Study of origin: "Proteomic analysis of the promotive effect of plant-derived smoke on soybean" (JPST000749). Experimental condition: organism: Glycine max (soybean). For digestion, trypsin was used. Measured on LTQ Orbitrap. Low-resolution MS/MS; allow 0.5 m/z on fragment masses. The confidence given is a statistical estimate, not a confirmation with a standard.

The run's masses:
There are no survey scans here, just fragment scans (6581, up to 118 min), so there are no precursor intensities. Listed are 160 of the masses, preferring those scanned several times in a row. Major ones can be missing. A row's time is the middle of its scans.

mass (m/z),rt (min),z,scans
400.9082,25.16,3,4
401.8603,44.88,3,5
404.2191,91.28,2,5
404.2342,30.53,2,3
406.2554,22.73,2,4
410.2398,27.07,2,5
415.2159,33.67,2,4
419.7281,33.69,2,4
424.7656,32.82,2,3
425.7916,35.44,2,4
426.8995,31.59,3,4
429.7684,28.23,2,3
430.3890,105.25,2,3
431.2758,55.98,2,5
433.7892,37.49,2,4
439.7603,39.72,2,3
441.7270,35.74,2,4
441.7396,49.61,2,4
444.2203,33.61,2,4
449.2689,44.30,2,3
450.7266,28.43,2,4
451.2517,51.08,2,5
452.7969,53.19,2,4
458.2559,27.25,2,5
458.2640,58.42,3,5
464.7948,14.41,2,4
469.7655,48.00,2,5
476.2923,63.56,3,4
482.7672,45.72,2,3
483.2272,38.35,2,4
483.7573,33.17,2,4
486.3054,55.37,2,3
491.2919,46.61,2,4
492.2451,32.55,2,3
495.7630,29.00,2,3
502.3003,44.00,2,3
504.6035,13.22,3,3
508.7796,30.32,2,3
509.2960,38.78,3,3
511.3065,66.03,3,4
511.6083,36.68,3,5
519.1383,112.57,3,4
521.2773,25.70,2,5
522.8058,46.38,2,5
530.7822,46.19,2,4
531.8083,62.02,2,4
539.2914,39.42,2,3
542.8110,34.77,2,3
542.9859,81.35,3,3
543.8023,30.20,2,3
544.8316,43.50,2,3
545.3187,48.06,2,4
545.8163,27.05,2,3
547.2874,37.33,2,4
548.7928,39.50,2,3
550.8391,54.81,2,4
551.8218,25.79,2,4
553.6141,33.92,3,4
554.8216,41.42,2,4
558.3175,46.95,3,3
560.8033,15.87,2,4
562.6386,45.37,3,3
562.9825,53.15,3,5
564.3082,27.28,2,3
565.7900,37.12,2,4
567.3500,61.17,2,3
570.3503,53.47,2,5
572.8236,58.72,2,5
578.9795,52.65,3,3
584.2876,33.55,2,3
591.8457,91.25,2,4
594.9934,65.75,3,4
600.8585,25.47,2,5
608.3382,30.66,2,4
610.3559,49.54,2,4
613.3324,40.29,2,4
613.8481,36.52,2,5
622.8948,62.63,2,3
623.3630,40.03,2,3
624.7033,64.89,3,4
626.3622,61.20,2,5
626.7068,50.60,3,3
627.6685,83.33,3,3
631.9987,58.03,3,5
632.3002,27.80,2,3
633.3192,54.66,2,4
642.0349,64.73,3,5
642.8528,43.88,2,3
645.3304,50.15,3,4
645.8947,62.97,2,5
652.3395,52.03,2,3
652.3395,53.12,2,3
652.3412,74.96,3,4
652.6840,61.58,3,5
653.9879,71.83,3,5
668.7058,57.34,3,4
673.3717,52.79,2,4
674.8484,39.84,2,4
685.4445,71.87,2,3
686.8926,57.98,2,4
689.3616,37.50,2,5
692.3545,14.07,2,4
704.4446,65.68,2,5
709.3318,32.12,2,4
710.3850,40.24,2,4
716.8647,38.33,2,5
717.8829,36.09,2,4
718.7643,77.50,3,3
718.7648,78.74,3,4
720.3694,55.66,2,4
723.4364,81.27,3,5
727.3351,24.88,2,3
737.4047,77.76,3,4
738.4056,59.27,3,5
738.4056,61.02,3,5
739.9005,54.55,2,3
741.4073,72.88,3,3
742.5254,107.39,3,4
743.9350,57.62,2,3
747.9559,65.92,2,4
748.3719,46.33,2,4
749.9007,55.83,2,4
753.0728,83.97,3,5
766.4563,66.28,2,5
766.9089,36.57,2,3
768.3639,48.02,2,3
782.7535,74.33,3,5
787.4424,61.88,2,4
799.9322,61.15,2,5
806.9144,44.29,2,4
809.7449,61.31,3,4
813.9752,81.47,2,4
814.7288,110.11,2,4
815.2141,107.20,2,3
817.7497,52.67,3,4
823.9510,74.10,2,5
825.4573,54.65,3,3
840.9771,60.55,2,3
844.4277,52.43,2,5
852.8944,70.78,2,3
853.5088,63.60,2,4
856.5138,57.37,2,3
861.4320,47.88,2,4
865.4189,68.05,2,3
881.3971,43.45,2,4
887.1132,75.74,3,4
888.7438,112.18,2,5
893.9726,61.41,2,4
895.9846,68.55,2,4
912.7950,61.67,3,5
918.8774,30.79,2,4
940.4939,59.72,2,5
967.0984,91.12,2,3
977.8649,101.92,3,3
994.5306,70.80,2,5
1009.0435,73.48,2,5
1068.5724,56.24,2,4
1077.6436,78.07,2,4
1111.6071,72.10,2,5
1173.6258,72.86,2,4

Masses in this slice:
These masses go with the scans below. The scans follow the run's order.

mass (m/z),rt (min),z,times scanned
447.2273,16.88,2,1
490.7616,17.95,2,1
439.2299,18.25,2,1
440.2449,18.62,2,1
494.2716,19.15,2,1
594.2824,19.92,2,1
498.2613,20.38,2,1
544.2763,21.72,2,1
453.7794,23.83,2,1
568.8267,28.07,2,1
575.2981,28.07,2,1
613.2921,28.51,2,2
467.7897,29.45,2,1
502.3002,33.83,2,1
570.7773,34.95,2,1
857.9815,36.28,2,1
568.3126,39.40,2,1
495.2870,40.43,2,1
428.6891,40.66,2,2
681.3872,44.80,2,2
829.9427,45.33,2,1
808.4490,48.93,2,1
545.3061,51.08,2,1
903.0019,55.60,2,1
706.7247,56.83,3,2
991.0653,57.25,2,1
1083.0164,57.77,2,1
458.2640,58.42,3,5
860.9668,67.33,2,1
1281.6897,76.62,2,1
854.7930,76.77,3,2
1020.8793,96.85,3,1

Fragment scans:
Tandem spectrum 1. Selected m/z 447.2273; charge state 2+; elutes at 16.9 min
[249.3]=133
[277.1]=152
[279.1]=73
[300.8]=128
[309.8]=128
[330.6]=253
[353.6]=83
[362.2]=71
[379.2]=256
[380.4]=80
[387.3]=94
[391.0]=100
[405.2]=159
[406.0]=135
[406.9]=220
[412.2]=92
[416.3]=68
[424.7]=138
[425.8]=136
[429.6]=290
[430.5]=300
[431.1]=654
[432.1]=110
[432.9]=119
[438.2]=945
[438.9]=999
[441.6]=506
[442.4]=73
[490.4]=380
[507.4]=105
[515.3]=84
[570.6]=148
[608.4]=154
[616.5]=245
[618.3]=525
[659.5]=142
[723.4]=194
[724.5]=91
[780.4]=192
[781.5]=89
Peak annotations: y3 (379.2); y3 iso1 (380.4); b4 (387.3); y7++ (391.0); precursor-H2O++ (438.2); y4 (507.4); b5 (515.3); y5 (608.4); y6 (723.4); y6 iso1 (724.5); y7 (780.4); y7 iso1 (781.5)
Sequence: LGDTQFGR
Assignment confidence: confident, 99%

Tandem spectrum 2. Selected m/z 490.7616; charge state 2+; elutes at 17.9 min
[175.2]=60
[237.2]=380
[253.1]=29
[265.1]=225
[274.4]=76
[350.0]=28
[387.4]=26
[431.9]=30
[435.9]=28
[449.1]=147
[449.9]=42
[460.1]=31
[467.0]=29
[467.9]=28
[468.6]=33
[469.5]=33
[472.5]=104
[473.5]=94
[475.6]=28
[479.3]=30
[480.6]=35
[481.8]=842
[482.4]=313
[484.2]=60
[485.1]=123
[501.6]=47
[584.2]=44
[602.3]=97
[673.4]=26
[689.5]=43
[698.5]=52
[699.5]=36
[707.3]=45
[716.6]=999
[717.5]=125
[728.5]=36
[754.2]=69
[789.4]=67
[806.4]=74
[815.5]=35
Peak annotations: y1 (175.2); a2 (237.2); b2 (265.1); y2 (274.4); y3 (387.4); precursor-H2O++ (481.8); y5 (602.3); b6-H2O (689.5); y6-H2O (698.5); b6 (707.3); y6 (716.6); y6 iso1 (717.5); b7-NH3 (789.4); b7 (806.4)
Sequence: TYNTNLVR
Assignment confidence: confident, 99%

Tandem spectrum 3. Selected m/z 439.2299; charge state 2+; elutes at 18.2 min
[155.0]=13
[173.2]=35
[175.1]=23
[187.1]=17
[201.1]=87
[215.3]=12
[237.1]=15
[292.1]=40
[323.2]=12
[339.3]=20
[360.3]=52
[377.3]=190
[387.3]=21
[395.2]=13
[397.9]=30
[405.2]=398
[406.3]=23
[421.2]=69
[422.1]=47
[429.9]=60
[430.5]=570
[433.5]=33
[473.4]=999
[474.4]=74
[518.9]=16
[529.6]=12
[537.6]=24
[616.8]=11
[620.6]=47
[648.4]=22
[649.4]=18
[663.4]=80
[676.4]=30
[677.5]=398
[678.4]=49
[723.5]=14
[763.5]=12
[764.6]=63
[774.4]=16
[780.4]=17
Peak annotations: a2 (173.2); y1 (175.1); b2 (201.1); y6++ (339.3); a4 (377.3); b4-H2O (387.3); b4 (405.2); b4 iso1 (406.3); precursor-H2O++ (430.5); y4 (473.4); y5 (620.6); y6 (677.5); y6 iso1 (678.4); y7 (764.6)
Sequence: LSGFPSNR
Assignment confidence: confident, 99%

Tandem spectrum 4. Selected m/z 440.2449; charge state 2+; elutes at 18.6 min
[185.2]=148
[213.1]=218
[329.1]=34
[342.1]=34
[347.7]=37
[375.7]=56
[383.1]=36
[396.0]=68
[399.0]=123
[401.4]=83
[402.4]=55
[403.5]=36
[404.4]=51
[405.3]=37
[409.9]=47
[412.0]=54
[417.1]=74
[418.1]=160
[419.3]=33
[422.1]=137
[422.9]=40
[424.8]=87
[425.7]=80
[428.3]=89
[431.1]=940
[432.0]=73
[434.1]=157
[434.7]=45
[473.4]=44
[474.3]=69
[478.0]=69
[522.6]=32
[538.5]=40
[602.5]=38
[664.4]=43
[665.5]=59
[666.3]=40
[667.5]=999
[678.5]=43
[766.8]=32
Peak annotations: a2 (185.2); b2 (213.1); b3 (342.1); y3-NH3 (422.1); precursor-H2O++ (431.1); y5 (667.5)
Sequence: LVEVYEK
Assignment confidence: likely, 80%

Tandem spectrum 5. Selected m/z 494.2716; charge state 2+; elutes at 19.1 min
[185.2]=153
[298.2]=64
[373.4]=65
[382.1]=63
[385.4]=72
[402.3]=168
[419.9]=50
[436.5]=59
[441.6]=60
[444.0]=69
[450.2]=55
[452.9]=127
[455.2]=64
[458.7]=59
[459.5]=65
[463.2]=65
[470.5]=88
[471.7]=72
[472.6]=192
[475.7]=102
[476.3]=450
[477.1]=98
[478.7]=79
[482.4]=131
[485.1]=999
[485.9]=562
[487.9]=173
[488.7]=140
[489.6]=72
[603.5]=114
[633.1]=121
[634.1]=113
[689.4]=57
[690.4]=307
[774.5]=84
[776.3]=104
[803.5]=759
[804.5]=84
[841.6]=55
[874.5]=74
Peak annotations: b2 (185.2); b3 (298.2); y3 (373.4); b4 (385.4); y7++ (402.3); precursor-H2O++ (485.1); y5 (603.5); y6 (690.4); y7 (803.5); y7 iso1 (804.5); b8 (841.6); y8 (874.5)
Sequence: IALSTEPEK
Assignment confidence: confident, 99%

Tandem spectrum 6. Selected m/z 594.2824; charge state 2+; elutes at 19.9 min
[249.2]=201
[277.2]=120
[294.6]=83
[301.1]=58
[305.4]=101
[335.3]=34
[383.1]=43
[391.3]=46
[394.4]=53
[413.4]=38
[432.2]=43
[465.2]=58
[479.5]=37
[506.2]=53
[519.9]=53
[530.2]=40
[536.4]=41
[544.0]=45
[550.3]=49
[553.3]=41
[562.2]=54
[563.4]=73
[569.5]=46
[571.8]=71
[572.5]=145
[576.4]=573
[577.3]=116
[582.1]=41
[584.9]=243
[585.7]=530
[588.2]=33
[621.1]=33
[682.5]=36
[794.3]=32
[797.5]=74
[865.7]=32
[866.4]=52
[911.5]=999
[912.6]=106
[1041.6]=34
Peak annotations: a2 (249.2); b2 (277.2); y3 (305.4); b3 (391.3); b4 (506.2); y5-NH3 (550.3); precursor-H2O++ (585.7); y6 (682.5); y7 (797.5); b7-NH3 (866.4); y8 (911.5); y8 iso1 (912.6); b9 (1041.6)
Sequence: YINDDYVSAK
Assignment confidence: confident, 99%

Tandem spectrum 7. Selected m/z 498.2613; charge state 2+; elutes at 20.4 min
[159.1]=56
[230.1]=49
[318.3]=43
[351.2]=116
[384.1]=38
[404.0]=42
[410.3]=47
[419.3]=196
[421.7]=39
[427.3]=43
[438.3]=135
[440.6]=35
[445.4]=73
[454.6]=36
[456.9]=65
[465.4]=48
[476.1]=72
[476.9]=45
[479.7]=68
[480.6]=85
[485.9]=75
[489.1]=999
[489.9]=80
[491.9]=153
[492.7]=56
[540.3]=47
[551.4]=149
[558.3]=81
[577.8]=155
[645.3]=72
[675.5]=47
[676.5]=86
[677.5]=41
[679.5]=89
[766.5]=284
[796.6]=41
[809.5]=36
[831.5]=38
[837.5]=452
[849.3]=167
Peak annotations: b2 (159.1); b3 (230.1); y3 (351.2); y8++ (419.3); b5-H2O (427.3); y4 (438.3); b5 (445.4); precursor-H2O++ (489.1); b6-H2O (540.3); y5 (551.4); b6 (558.3); b7 (645.3); y6 (679.5); y7 (766.5); b9-H2O (831.5); y8 (837.5); b9 (849.3)
Sequence: SAASQISGFK
Assignment confidence: confident, 99%

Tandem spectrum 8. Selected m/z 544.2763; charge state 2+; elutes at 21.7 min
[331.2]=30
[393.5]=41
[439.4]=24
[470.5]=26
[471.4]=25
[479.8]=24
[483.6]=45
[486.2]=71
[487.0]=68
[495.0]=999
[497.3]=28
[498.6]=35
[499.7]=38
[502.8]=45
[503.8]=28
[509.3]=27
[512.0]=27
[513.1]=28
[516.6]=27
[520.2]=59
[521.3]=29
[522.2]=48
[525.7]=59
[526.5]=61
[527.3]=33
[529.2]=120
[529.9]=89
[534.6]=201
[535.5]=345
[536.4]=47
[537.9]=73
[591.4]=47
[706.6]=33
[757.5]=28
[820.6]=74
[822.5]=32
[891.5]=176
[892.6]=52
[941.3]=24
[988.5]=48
Peak annotations: y3 (331.2); y9++ (495.0); b5 (497.3); precursor-H2O++ (535.5); y5 (591.4); y6 (706.6); b7 (757.5); y7 (820.6); y8 (891.5); y8 iso1 (892.6); y9 (988.5)
Sequence: VPANDMEALK
Assignment confidence: confident, 99%

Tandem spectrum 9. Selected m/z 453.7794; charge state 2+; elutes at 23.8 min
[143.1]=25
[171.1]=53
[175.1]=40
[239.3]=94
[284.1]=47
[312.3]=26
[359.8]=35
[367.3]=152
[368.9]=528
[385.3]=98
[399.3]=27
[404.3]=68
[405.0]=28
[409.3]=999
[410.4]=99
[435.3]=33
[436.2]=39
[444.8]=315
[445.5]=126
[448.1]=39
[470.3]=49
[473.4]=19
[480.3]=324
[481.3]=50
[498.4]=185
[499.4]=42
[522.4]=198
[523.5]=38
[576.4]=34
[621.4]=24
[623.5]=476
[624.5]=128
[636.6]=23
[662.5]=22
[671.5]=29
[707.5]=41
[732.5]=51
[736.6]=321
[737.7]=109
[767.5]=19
Peak annotations: b2 (171.1); y1 (175.1); b4-H2O (367.3); y6++ (368.9); b4 (385.3); y7++ (404.3); y3 (409.3); y3 iso1 (410.4); precursor-H2O++ (444.8); b5-H2O (480.3); b5-H2O iso1 (481.3); b5 (498.4); b5 iso1 (499.4); y4 (522.4); y4 iso1 (523.5); y5 (623.5); y5 iso1 (624.5); b7 (732.5); y6 (736.6); y6 iso1 (737.7)
Sequence: VAITIPHR
Assignment confidence: confident, 99%

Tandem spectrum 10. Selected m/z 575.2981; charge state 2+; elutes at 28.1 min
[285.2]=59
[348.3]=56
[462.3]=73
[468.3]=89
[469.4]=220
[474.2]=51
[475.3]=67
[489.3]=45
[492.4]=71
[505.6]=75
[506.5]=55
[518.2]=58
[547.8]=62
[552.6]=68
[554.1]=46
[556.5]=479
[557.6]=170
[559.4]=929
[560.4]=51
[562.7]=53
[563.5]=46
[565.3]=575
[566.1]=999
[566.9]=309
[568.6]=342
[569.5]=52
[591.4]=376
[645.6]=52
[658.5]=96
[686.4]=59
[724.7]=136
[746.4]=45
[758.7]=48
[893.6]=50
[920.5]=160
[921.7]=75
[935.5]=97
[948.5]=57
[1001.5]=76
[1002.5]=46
Peak annotations: y4 (462.3); y8++ (468.3); b4-H2O (474.2); b4-NH3 (475.3); y5 (559.4); y5 iso1 (560.4); precursor-H2O++ (566.1); b5 (591.4); y6 (658.5); y8 (935.5)
Sequence: VDYNVPSISR
Assignment confidence: probable, 90%

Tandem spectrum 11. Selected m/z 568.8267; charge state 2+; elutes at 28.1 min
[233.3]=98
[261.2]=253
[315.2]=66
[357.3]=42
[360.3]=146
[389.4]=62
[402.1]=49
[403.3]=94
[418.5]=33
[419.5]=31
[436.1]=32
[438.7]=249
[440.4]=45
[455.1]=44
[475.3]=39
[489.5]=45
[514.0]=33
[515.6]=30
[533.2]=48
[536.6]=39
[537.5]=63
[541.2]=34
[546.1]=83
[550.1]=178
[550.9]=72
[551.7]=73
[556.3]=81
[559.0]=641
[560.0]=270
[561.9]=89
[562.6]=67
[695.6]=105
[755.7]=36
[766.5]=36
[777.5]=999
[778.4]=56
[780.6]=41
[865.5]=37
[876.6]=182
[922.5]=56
Peak annotations: a2 (233.3); b2 (261.2); y3 (357.3); b3 (360.3); y7++ (389.4); y8++ (438.7); y7 (777.5); y7 iso1 (778.4); b7 (780.6); y8 (876.6)
Sequence: IFVPEGHPLK
Assignment confidence: confident, 99%

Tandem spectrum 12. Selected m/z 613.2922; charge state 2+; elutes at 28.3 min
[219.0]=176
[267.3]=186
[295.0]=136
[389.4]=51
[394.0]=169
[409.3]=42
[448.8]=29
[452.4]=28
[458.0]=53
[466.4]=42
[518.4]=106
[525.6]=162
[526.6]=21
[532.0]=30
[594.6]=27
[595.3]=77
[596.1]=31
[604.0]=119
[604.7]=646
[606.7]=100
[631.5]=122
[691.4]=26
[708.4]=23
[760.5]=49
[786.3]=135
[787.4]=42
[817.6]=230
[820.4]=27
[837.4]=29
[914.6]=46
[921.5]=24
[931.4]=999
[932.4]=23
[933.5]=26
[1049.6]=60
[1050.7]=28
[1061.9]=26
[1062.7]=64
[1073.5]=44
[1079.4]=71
Peak annotations: a2 (267.3); y3 (389.4); b3 (409.3); y4 (518.4); y9++ (532.0); b5 (595.3); precursor-H2O++ (604.7); y5 (631.5); b6-NH3 (691.4); b6 (708.4); y6 (760.5); y7 (817.6); b7-NH3 (820.4); b7 (837.4); y8-NH3 (914.6); y8 (931.4); y8 iso1 (932.4); b8-NH3 (933.5); b9 (1079.4)
Sequence: YMNGELELEK
Assignment confidence: confident, 99%

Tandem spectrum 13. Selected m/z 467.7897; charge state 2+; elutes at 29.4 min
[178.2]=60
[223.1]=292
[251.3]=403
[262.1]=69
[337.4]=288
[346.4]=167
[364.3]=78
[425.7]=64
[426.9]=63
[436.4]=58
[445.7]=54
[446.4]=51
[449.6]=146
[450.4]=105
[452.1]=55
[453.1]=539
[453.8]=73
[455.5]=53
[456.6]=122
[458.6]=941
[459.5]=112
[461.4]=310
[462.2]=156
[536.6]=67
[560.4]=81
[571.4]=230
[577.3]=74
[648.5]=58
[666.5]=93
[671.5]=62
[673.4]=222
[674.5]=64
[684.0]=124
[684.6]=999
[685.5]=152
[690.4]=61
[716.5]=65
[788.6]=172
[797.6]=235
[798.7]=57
Peak annotations: a2 (223.1); b2 (251.3); y2 (262.1); b6++ (337.4); b3-H2O (346.4); b3 (364.3); precursor-H2O++ (458.6); b4 (461.4); b5 (560.4); y5 (571.4); y6-H2O (666.5); b6 (673.4); b6 iso1 (674.5); y6 (684.6); y6 iso1 (685.5); b7 (788.6); y7 (797.6); y7 iso1 (798.7)
Sequence: HILPVIDK
Assignment confidence: possible, 50%
Close rivals: HILPVLDK, possible, 50%

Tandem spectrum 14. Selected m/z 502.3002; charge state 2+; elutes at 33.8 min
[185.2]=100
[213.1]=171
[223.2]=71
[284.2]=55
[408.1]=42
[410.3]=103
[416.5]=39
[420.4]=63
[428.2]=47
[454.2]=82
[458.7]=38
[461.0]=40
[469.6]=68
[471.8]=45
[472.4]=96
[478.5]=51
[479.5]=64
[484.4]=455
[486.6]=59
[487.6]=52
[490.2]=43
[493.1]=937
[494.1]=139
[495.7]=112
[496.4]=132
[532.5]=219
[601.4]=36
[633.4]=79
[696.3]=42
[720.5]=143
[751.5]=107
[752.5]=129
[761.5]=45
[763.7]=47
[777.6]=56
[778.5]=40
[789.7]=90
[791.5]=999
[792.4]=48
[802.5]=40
Peak annotations: a2 (185.2); b2 (213.1); b3 (284.2); b5-H2O (454.2); b5 (472.4); precursor-H2O++ (493.1); y4 (532.5); y5 (633.4); y6 (720.5); y7 (791.5); y7 iso1 (792.4)
Sequence: LVASTPFIR
Assignment confidence: confident, 98%

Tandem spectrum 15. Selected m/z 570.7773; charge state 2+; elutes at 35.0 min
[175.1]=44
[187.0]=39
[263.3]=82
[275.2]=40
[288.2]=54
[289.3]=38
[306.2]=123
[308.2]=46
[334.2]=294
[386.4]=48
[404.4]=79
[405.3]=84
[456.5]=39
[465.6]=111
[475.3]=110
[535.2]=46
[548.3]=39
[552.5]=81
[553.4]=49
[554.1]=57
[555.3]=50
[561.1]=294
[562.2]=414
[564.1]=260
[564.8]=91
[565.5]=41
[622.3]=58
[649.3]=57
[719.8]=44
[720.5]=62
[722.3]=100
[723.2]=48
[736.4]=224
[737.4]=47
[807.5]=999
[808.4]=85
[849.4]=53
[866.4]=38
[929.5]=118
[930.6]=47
Peak annotations: y2 (275.2); a2 (306.2); b2 (334.2); b3 (405.3); y4 (475.3); precursor-H2O++ (562.2); y5 (622.3); b5-NH3 (649.3); b6-NH3 (720.5); y6 (736.4); b6 (737.4); y7 (807.5); y7 iso1 (808.4); b7-NH3 (849.4); b7 (866.4)
Sequence: FWANFAEQK
Assignment confidence: confident, 99%

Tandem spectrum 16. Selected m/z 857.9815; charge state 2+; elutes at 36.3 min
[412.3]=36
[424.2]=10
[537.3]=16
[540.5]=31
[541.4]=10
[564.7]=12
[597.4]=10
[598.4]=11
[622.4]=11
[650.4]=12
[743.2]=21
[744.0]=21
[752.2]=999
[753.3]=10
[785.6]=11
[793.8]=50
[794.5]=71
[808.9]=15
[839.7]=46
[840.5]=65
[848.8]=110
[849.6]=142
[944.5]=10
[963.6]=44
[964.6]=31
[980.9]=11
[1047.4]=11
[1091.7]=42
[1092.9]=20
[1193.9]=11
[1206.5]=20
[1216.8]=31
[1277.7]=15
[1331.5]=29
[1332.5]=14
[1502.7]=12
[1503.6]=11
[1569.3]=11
Peak annotations: y3 (424.2); y5 (622.4); y14++ or b8 (752.2); precursor-H2O++ (848.8); y9 (1091.7); y9 iso1 (1092.9); y12-NH3 (1331.5); y12-NH3 iso1 (1332.5)
Sequence: VIPGAADKPMIVVNYK
Assignment confidence: probable, 90%
Close rivals: VIAGPGEKPMIVVNYK, unlikely, 5%

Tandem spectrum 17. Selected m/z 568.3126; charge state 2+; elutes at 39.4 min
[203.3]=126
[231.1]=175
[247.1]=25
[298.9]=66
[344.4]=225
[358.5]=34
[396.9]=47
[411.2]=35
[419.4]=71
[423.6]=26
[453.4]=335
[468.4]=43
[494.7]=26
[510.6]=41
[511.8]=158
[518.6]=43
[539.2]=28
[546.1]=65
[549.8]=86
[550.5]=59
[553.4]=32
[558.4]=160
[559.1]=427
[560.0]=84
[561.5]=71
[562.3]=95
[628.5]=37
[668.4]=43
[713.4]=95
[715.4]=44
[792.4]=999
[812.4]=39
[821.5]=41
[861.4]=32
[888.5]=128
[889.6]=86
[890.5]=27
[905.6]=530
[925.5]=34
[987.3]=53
Peak annotations: a2 (203.3); b2 (231.1); y6++ (298.9); b3 (344.4); y8++ (396.9); y9++ (453.4); y4 (468.4); y5 (539.2); precursor-H2O++ (559.1); b7 (668.4); y8 (792.4); y9-NH3 (888.5); y9-NH3 iso1 (889.6); y9 (905.6)
Sequence: MVLPVGASSFK
Assignment confidence: confident, 99%

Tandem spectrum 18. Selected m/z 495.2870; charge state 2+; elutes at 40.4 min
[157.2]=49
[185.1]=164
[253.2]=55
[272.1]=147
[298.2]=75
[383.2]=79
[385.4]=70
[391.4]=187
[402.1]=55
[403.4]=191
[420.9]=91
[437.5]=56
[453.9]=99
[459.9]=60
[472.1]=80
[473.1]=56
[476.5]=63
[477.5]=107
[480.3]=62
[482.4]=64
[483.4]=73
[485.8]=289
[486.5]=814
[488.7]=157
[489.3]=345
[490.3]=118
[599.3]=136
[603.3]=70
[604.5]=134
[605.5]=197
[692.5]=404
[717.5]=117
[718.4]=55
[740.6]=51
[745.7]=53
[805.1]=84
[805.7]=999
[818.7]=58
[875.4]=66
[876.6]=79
Peak annotations: a2 (157.2); b2 (185.1); b3 (298.2); b4 (385.4); y3 (391.4); y7++ (403.4); b5-H2O (482.4); precursor-H2O++ (486.5); b6 (599.3); y5 (605.5); y6 (692.5); y7 (805.7); y8 (876.6)
Sequence: LALSDVPFK
Assignment confidence: confident, 99%

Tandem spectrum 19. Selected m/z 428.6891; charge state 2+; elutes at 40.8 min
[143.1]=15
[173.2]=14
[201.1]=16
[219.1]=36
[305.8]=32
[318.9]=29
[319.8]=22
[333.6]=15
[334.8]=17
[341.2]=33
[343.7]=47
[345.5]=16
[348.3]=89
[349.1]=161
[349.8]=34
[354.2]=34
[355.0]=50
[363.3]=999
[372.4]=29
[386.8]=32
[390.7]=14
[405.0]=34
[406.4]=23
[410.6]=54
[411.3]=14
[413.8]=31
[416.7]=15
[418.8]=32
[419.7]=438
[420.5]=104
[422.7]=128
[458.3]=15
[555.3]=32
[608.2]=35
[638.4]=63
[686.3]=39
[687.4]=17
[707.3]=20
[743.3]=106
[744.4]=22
Peak annotations: b2 (219.1); y3 (349.1); y7++ (363.3); precursor-H2O++ (419.7); y6 (638.4); y7-H2O (707.3)
Sequence: MSSMAMAK
Assignment confidence: possible, 50%

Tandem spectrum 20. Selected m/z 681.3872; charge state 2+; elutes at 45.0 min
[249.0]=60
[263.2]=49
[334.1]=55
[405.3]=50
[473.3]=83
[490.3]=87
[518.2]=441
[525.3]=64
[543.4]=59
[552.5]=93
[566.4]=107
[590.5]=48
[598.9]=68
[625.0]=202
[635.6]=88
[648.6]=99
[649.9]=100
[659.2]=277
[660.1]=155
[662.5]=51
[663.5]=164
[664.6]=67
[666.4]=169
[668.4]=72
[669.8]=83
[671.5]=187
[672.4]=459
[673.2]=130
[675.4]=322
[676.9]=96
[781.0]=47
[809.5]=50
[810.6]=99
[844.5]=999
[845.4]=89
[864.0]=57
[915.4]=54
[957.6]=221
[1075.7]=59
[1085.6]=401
Peak annotations: a2 (249.0); b3 (334.1); b4 (405.3); a5 (490.3); b5 (518.2); y12++ (625.0); precursor-H2O++ (672.4); y8 (844.5); y8 iso1 (845.4); y9 (957.6); y11 (1085.6)
Sequence: LYGALPEGLTSLK
Assignment confidence: probable, 90%

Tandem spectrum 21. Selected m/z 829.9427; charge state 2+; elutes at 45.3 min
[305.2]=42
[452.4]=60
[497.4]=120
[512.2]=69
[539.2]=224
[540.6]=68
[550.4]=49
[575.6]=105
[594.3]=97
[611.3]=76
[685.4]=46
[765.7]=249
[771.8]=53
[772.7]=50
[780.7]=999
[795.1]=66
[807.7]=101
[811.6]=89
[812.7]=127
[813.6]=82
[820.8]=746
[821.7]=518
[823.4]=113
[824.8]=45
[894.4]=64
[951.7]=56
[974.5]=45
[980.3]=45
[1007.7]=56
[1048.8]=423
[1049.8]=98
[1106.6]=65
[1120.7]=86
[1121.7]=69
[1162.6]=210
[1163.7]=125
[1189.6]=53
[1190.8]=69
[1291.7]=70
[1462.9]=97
Peak annotations: y3 (305.2); y4 (452.4); b5 (497.4); y5 (539.2); b6-NH3 (594.3); b6 (611.3); y7 (765.7); y15++ (780.7); precursor-H2O++ (820.8); b9 (894.4); y9 (951.7); b10 (1007.7); y10 (1048.8); y10 iso1 (1049.8); b11 (1120.7); b11 iso1 (1121.7); y11 (1162.6); y11 iso1 (1163.7); b12-H2O (1189.6); b12-NH3 (1190.8); y12 (1291.7); y14 (1462.9)
Sequence: VPGNENPSVLISFASK
Assignment confidence: confident, 99%

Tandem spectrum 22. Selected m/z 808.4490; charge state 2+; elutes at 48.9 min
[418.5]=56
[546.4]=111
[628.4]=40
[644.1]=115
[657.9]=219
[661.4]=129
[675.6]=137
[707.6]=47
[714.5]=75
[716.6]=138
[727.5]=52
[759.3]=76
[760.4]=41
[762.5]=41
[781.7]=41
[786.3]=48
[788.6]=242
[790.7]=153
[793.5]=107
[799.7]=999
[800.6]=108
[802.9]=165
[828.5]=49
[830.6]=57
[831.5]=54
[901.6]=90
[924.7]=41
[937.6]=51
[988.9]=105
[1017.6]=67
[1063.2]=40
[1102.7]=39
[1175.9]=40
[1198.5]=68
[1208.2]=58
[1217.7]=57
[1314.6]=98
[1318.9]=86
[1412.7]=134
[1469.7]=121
Peak annotations: y4 (418.5); y5 (546.4); b6 (628.4); y6 (675.6); y13-H2O++ (707.6); y13++ (716.6); y7 (788.6); precursor-H2O++ (799.7); b8 (828.5); y8 (901.6); b9-NH3 (924.7); y9 (988.9); y10 (1102.7); y11 (1217.7); y12 (1318.9); b13 (1412.7); b14 (1469.7)
Sequence: IALTDNSIIEQTLGK
Assignment confidence: confident, 99%

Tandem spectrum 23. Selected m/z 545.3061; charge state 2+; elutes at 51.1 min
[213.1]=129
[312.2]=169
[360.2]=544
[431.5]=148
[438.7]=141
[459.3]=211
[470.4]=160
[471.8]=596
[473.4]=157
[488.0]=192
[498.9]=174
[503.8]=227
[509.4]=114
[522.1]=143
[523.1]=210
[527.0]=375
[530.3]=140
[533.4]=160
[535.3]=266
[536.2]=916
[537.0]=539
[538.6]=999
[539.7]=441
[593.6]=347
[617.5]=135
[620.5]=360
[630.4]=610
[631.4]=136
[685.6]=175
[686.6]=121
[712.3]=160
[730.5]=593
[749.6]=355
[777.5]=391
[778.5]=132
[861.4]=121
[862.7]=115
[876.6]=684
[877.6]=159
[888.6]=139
Peak annotations: y3 (360.2); b5 (470.4); y4 (473.4); precursor-H2O++ (536.2); b6 (617.5); y5 (620.5); b7 (730.5); y6 (749.6); y7 (862.7)
Sequence: GGLLEFLGQR
Assignment confidence: confident, 99%

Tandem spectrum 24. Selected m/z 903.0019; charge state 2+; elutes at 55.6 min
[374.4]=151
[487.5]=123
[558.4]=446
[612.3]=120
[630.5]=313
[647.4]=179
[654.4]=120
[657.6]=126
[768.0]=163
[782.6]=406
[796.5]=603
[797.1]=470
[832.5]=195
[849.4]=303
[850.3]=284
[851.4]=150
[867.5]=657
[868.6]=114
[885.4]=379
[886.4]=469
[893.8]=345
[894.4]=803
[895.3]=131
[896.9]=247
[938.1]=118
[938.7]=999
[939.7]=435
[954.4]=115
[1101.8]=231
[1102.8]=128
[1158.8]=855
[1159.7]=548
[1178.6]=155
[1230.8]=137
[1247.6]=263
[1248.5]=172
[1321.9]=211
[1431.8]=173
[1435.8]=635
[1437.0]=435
Peak annotations: y3 (374.4); y4 (487.5); y5 (558.4); b7 (647.4); y6 (657.6); y15++ (768.0); y16++ (796.5); b9-H2O (849.4); b9 (867.5); b9 iso1 (868.6); precursor-H2O++ (894.4); y9 (938.7); y9 iso1 (939.7); y10 (1101.8); y10 iso1 (1102.8); y11 (1158.8); y11 iso1 (1159.7); b13-NH3 (1230.8); b13 (1247.6); b13 iso1 (1248.5); y12 (1321.9); b15 (1431.8); y14 (1435.8); y14 iso1 (1437.0)
Sequence: NVGVGGYGYPALVALNLK
Assignment confidence: likely, 65%
Close rivals: NVGVGGYGYPALVALNIK, unlikely, 30%

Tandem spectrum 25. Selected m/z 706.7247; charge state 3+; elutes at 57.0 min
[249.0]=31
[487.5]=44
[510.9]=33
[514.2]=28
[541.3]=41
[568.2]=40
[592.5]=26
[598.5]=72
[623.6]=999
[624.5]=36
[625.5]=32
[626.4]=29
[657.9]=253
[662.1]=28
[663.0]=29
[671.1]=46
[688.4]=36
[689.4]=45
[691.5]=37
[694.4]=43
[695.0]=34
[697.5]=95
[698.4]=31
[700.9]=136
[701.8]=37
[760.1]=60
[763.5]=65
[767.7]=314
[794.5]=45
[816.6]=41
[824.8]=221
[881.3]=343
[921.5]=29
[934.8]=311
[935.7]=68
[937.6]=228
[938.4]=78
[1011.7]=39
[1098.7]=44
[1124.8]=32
Peak annotations: y5 (487.5); y10++ (510.9); y19+++ (657.9); b12++ (663.0); b13++ (691.5); precursor-H2O+++ (700.9); b14++ (760.1); y15++ (767.7); y8 (794.5); b15++ (816.6); y16++ (824.8); y17++ (881.3); y18++ (937.6); b10 (1098.7)
Sequence: FPIINPATEDIIGHIPAATK
Assignment confidence: confident, 99%

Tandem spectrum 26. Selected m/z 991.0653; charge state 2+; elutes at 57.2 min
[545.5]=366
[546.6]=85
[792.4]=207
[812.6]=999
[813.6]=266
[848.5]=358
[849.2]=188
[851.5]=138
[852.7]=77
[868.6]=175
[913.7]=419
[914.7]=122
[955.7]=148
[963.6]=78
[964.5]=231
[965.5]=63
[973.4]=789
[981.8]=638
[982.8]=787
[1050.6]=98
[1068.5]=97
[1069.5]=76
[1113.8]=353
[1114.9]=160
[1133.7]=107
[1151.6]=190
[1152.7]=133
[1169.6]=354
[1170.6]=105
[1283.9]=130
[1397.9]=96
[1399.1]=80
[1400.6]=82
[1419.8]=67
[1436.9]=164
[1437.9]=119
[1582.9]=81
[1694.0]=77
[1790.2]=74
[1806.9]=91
Peak annotations: y5 (545.5); y5 iso1 (546.6); y16++ (792.4); y8 (812.6); y8 iso1 (813.6); y17++ (848.5); b8-NH3 (851.5); b8-NH3 iso1 (852.7); b8 (868.6); y9 (913.7); y9 iso1 (914.7); b9-H2O (963.6); b10-H2O (1050.6); y11 (1113.8); y11 iso1 (1114.9); b11-H2O (1151.6); b11 (1169.6); b11 iso1 (1170.6); y13 (1283.9); y14 (1397.9); y14 iso1 (1399.1); b14-NH3 (1419.8); b14 (1436.9); b14 iso1 (1437.9); y16 (1582.9); b17 (1694.0); b18-NH3 (1790.2)
Sequence: VWIGQNGLLSTPAVSAVIR
Assignment confidence: confident, 99%

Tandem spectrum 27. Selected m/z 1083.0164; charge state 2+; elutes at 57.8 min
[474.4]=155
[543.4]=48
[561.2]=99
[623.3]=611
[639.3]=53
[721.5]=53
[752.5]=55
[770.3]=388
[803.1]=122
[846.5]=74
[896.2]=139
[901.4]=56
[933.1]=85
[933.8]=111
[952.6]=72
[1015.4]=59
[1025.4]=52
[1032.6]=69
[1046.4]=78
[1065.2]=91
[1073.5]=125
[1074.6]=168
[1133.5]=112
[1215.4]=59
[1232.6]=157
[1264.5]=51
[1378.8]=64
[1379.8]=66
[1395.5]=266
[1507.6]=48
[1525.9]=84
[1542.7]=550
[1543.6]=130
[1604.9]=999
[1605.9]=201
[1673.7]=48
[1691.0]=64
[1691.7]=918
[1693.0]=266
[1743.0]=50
Peak annotations: b4 (474.4); b5-H2O (543.4); b5 (561.2); y5 (623.3); y6-H2O (752.5); y6 (770.3); y14++ (803.1); y15++ (846.5); y16++ (896.2); b9 (901.4); y17++ (952.6); b10-NH3 (1015.4); b10 (1032.6); y8 (1046.4); y9 (1133.5); b12-NH3 (1215.4); b12 (1232.6); y10 (1264.5); b13 (1395.5); y13 (1507.6); b14 (1542.7); b14 iso1 (1543.6); y14 (1604.9); y14 iso1 (1605.9); y15-H2O (1673.7); y15 (1691.7)
Sequence: FNIVSPGADMSIYFPYSEK
Assignment confidence: confident, 99%

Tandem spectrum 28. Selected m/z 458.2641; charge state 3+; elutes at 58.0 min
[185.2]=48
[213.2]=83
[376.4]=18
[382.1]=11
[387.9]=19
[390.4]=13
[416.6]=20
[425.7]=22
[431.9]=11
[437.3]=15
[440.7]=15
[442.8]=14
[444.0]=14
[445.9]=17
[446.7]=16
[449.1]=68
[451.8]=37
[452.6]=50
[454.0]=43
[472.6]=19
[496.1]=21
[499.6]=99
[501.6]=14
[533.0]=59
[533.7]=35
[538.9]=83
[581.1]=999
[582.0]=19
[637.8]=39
Peak annotations: a2 (185.2); b2 (213.2); precursor-H2O+++ (452.6); y8++ (499.6); y9++ (581.1); y10++ (637.8)
Sequence: VLYFAPVHLWK
Assignment confidence: confident, 99%

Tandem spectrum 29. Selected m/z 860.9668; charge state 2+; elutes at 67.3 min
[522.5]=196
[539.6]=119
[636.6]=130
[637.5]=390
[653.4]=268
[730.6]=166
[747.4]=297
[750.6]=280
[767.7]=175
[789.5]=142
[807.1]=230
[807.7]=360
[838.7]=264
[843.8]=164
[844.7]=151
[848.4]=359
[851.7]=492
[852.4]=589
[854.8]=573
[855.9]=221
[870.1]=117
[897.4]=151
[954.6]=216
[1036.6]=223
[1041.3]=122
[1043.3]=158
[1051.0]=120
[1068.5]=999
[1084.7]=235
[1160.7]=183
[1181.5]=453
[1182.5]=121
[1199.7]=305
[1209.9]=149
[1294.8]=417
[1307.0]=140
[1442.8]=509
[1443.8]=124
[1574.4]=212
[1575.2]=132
Peak annotations: y4 or b5-H2O (522.5); b6-NH3 (636.6); y5 (637.5); b6 (653.4); y13++ (747.4); y6 (750.6); b7 (767.7); y7-H2O (789.5); y7 (807.7); precursor-H2O++ (852.4); y8 (954.6); y9 (1068.5); b10 (1084.7); y10 (1181.5); y10 iso1 (1182.5); b11 (1199.7); y11 (1294.8); b13-NH3 (1442.8); b13-NH3 iso1 (1443.8)
Sequence: LNQALINFGLDFLDK
Assignment confidence: confident, 99%

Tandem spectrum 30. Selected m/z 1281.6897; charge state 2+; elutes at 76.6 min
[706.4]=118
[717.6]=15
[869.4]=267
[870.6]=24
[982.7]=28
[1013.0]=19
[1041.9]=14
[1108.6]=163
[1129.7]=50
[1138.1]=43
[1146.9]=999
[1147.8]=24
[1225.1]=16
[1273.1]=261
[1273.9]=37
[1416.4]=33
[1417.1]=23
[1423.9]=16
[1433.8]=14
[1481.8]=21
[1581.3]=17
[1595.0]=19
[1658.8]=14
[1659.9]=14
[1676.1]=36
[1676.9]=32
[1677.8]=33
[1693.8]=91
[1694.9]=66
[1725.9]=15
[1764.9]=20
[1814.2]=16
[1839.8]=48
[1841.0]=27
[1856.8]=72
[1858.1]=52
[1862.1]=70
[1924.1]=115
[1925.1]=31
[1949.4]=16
Peak annotations: y6 (706.4); y7 (869.4); y8 (982.7); y9 (1129.7); y20++ (1146.9); b14 (1433.8); b16-H2O (1676.1); b16 (1693.8); b16 iso1 (1694.9); b17-NH3 (1839.8); b17-NH3 iso1 (1841.0); b17 (1856.8); y16 (1924.1); y16 iso1 (1925.1)
Sequence: NGVPIGTPTPLSWLFIYPEGIYK
Assignment confidence: probable, 90%

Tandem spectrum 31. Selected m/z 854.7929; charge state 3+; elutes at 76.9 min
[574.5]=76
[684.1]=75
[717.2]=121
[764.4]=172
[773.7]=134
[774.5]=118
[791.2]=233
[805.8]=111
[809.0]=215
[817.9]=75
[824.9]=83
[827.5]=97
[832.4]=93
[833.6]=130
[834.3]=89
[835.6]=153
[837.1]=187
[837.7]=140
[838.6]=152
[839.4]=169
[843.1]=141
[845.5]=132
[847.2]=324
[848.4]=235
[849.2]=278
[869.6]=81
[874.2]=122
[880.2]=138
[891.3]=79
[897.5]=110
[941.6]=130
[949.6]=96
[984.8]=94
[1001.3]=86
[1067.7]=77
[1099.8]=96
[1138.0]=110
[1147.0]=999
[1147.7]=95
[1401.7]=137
Peak annotations: b15++ (791.2); b16-H2O++ (838.6); b16++ (847.2); y7 (869.6); y20++ (1147.0)
Sequence: NGVPIGTPTPLSWLFIYPEGIYK
Assignment confidence: possible, 60%

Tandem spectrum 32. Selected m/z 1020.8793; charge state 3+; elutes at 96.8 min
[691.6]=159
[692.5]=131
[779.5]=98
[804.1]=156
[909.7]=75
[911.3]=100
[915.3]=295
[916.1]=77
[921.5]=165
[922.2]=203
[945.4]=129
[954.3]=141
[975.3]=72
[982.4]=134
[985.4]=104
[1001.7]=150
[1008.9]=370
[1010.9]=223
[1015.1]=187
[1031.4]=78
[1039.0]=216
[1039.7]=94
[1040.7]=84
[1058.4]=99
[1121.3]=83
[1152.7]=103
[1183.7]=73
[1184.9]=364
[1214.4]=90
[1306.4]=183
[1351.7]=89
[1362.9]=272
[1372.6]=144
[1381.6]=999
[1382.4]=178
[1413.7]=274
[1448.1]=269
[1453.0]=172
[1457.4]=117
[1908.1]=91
Peak annotations: y6 (691.6); y16++ (804.1); y18++ (911.3); b18-H2O++ (945.4); b18++ (954.3); y9 (982.4); b19-H2O++ (1001.7); b19++ (1010.9); y20++ (1058.4); y11 (1152.7); b23++ (1184.9); b25++ (1306.4); b12 (1351.7); b26++ (1362.9); y26++ (1381.6); b28-H2O++ (1448.1); b13 (1453.0)
Sequence: ALIPGEISYFFLTGLQGVIGGFSNELTSK via the M+2 peak
Assignment confidence: probable, 85%

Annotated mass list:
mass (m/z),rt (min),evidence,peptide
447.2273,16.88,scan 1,LGDTQFGR
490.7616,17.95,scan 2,TYNTNLVR
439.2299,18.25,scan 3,LSGFPSNR
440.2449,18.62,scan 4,LVEVYEK (uncertain)
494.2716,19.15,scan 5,IALSTEPEK
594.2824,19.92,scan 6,YINDDYVSAK
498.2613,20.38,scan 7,SAASQISGFK
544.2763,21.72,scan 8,VPANDMEALK
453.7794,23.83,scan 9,VAITIPHR
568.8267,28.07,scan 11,IFVPEGHPLK
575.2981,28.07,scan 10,VDYNVPSISR
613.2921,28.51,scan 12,YMNGELELEK
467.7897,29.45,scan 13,HILPVIDK (I or L uncertain)
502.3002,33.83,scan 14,LVASTPFIR
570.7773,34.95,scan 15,FWANFAEQK
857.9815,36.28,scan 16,VIPGAADKPMIVVNYK
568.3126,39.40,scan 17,MVLPVGASSFK
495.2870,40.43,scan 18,LALSDVPFK
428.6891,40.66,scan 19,MSSMAMAK (uncertain)
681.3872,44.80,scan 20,LYGALPEGLTSLK
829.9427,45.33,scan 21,VPGNENPSVLISFASK
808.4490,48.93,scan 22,IALTDNSIIEQTLGK
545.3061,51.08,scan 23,GGLLEFLGQR
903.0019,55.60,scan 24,NVGVGGYGYPALVALNLK (I or L uncertain)
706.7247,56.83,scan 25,FPIINPATEDIIGHIPAATK
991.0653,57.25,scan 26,VWIGQNGLLSTPAVSAVIR
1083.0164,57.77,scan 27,FNIVSPGADMSIYFPYSEK
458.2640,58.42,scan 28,VLYFAPVHLWK
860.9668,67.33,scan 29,LNQALINFGLDFLDK
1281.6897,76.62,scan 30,NGVPIGTPTPLSWLFIYPEGIYK
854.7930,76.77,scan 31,NGVPIGTPTPLSWLFIYPEGIYK (uncertain)
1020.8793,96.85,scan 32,ALIPGEISYFFLTGLQGVIGGFSNELTSK via the M+2 peak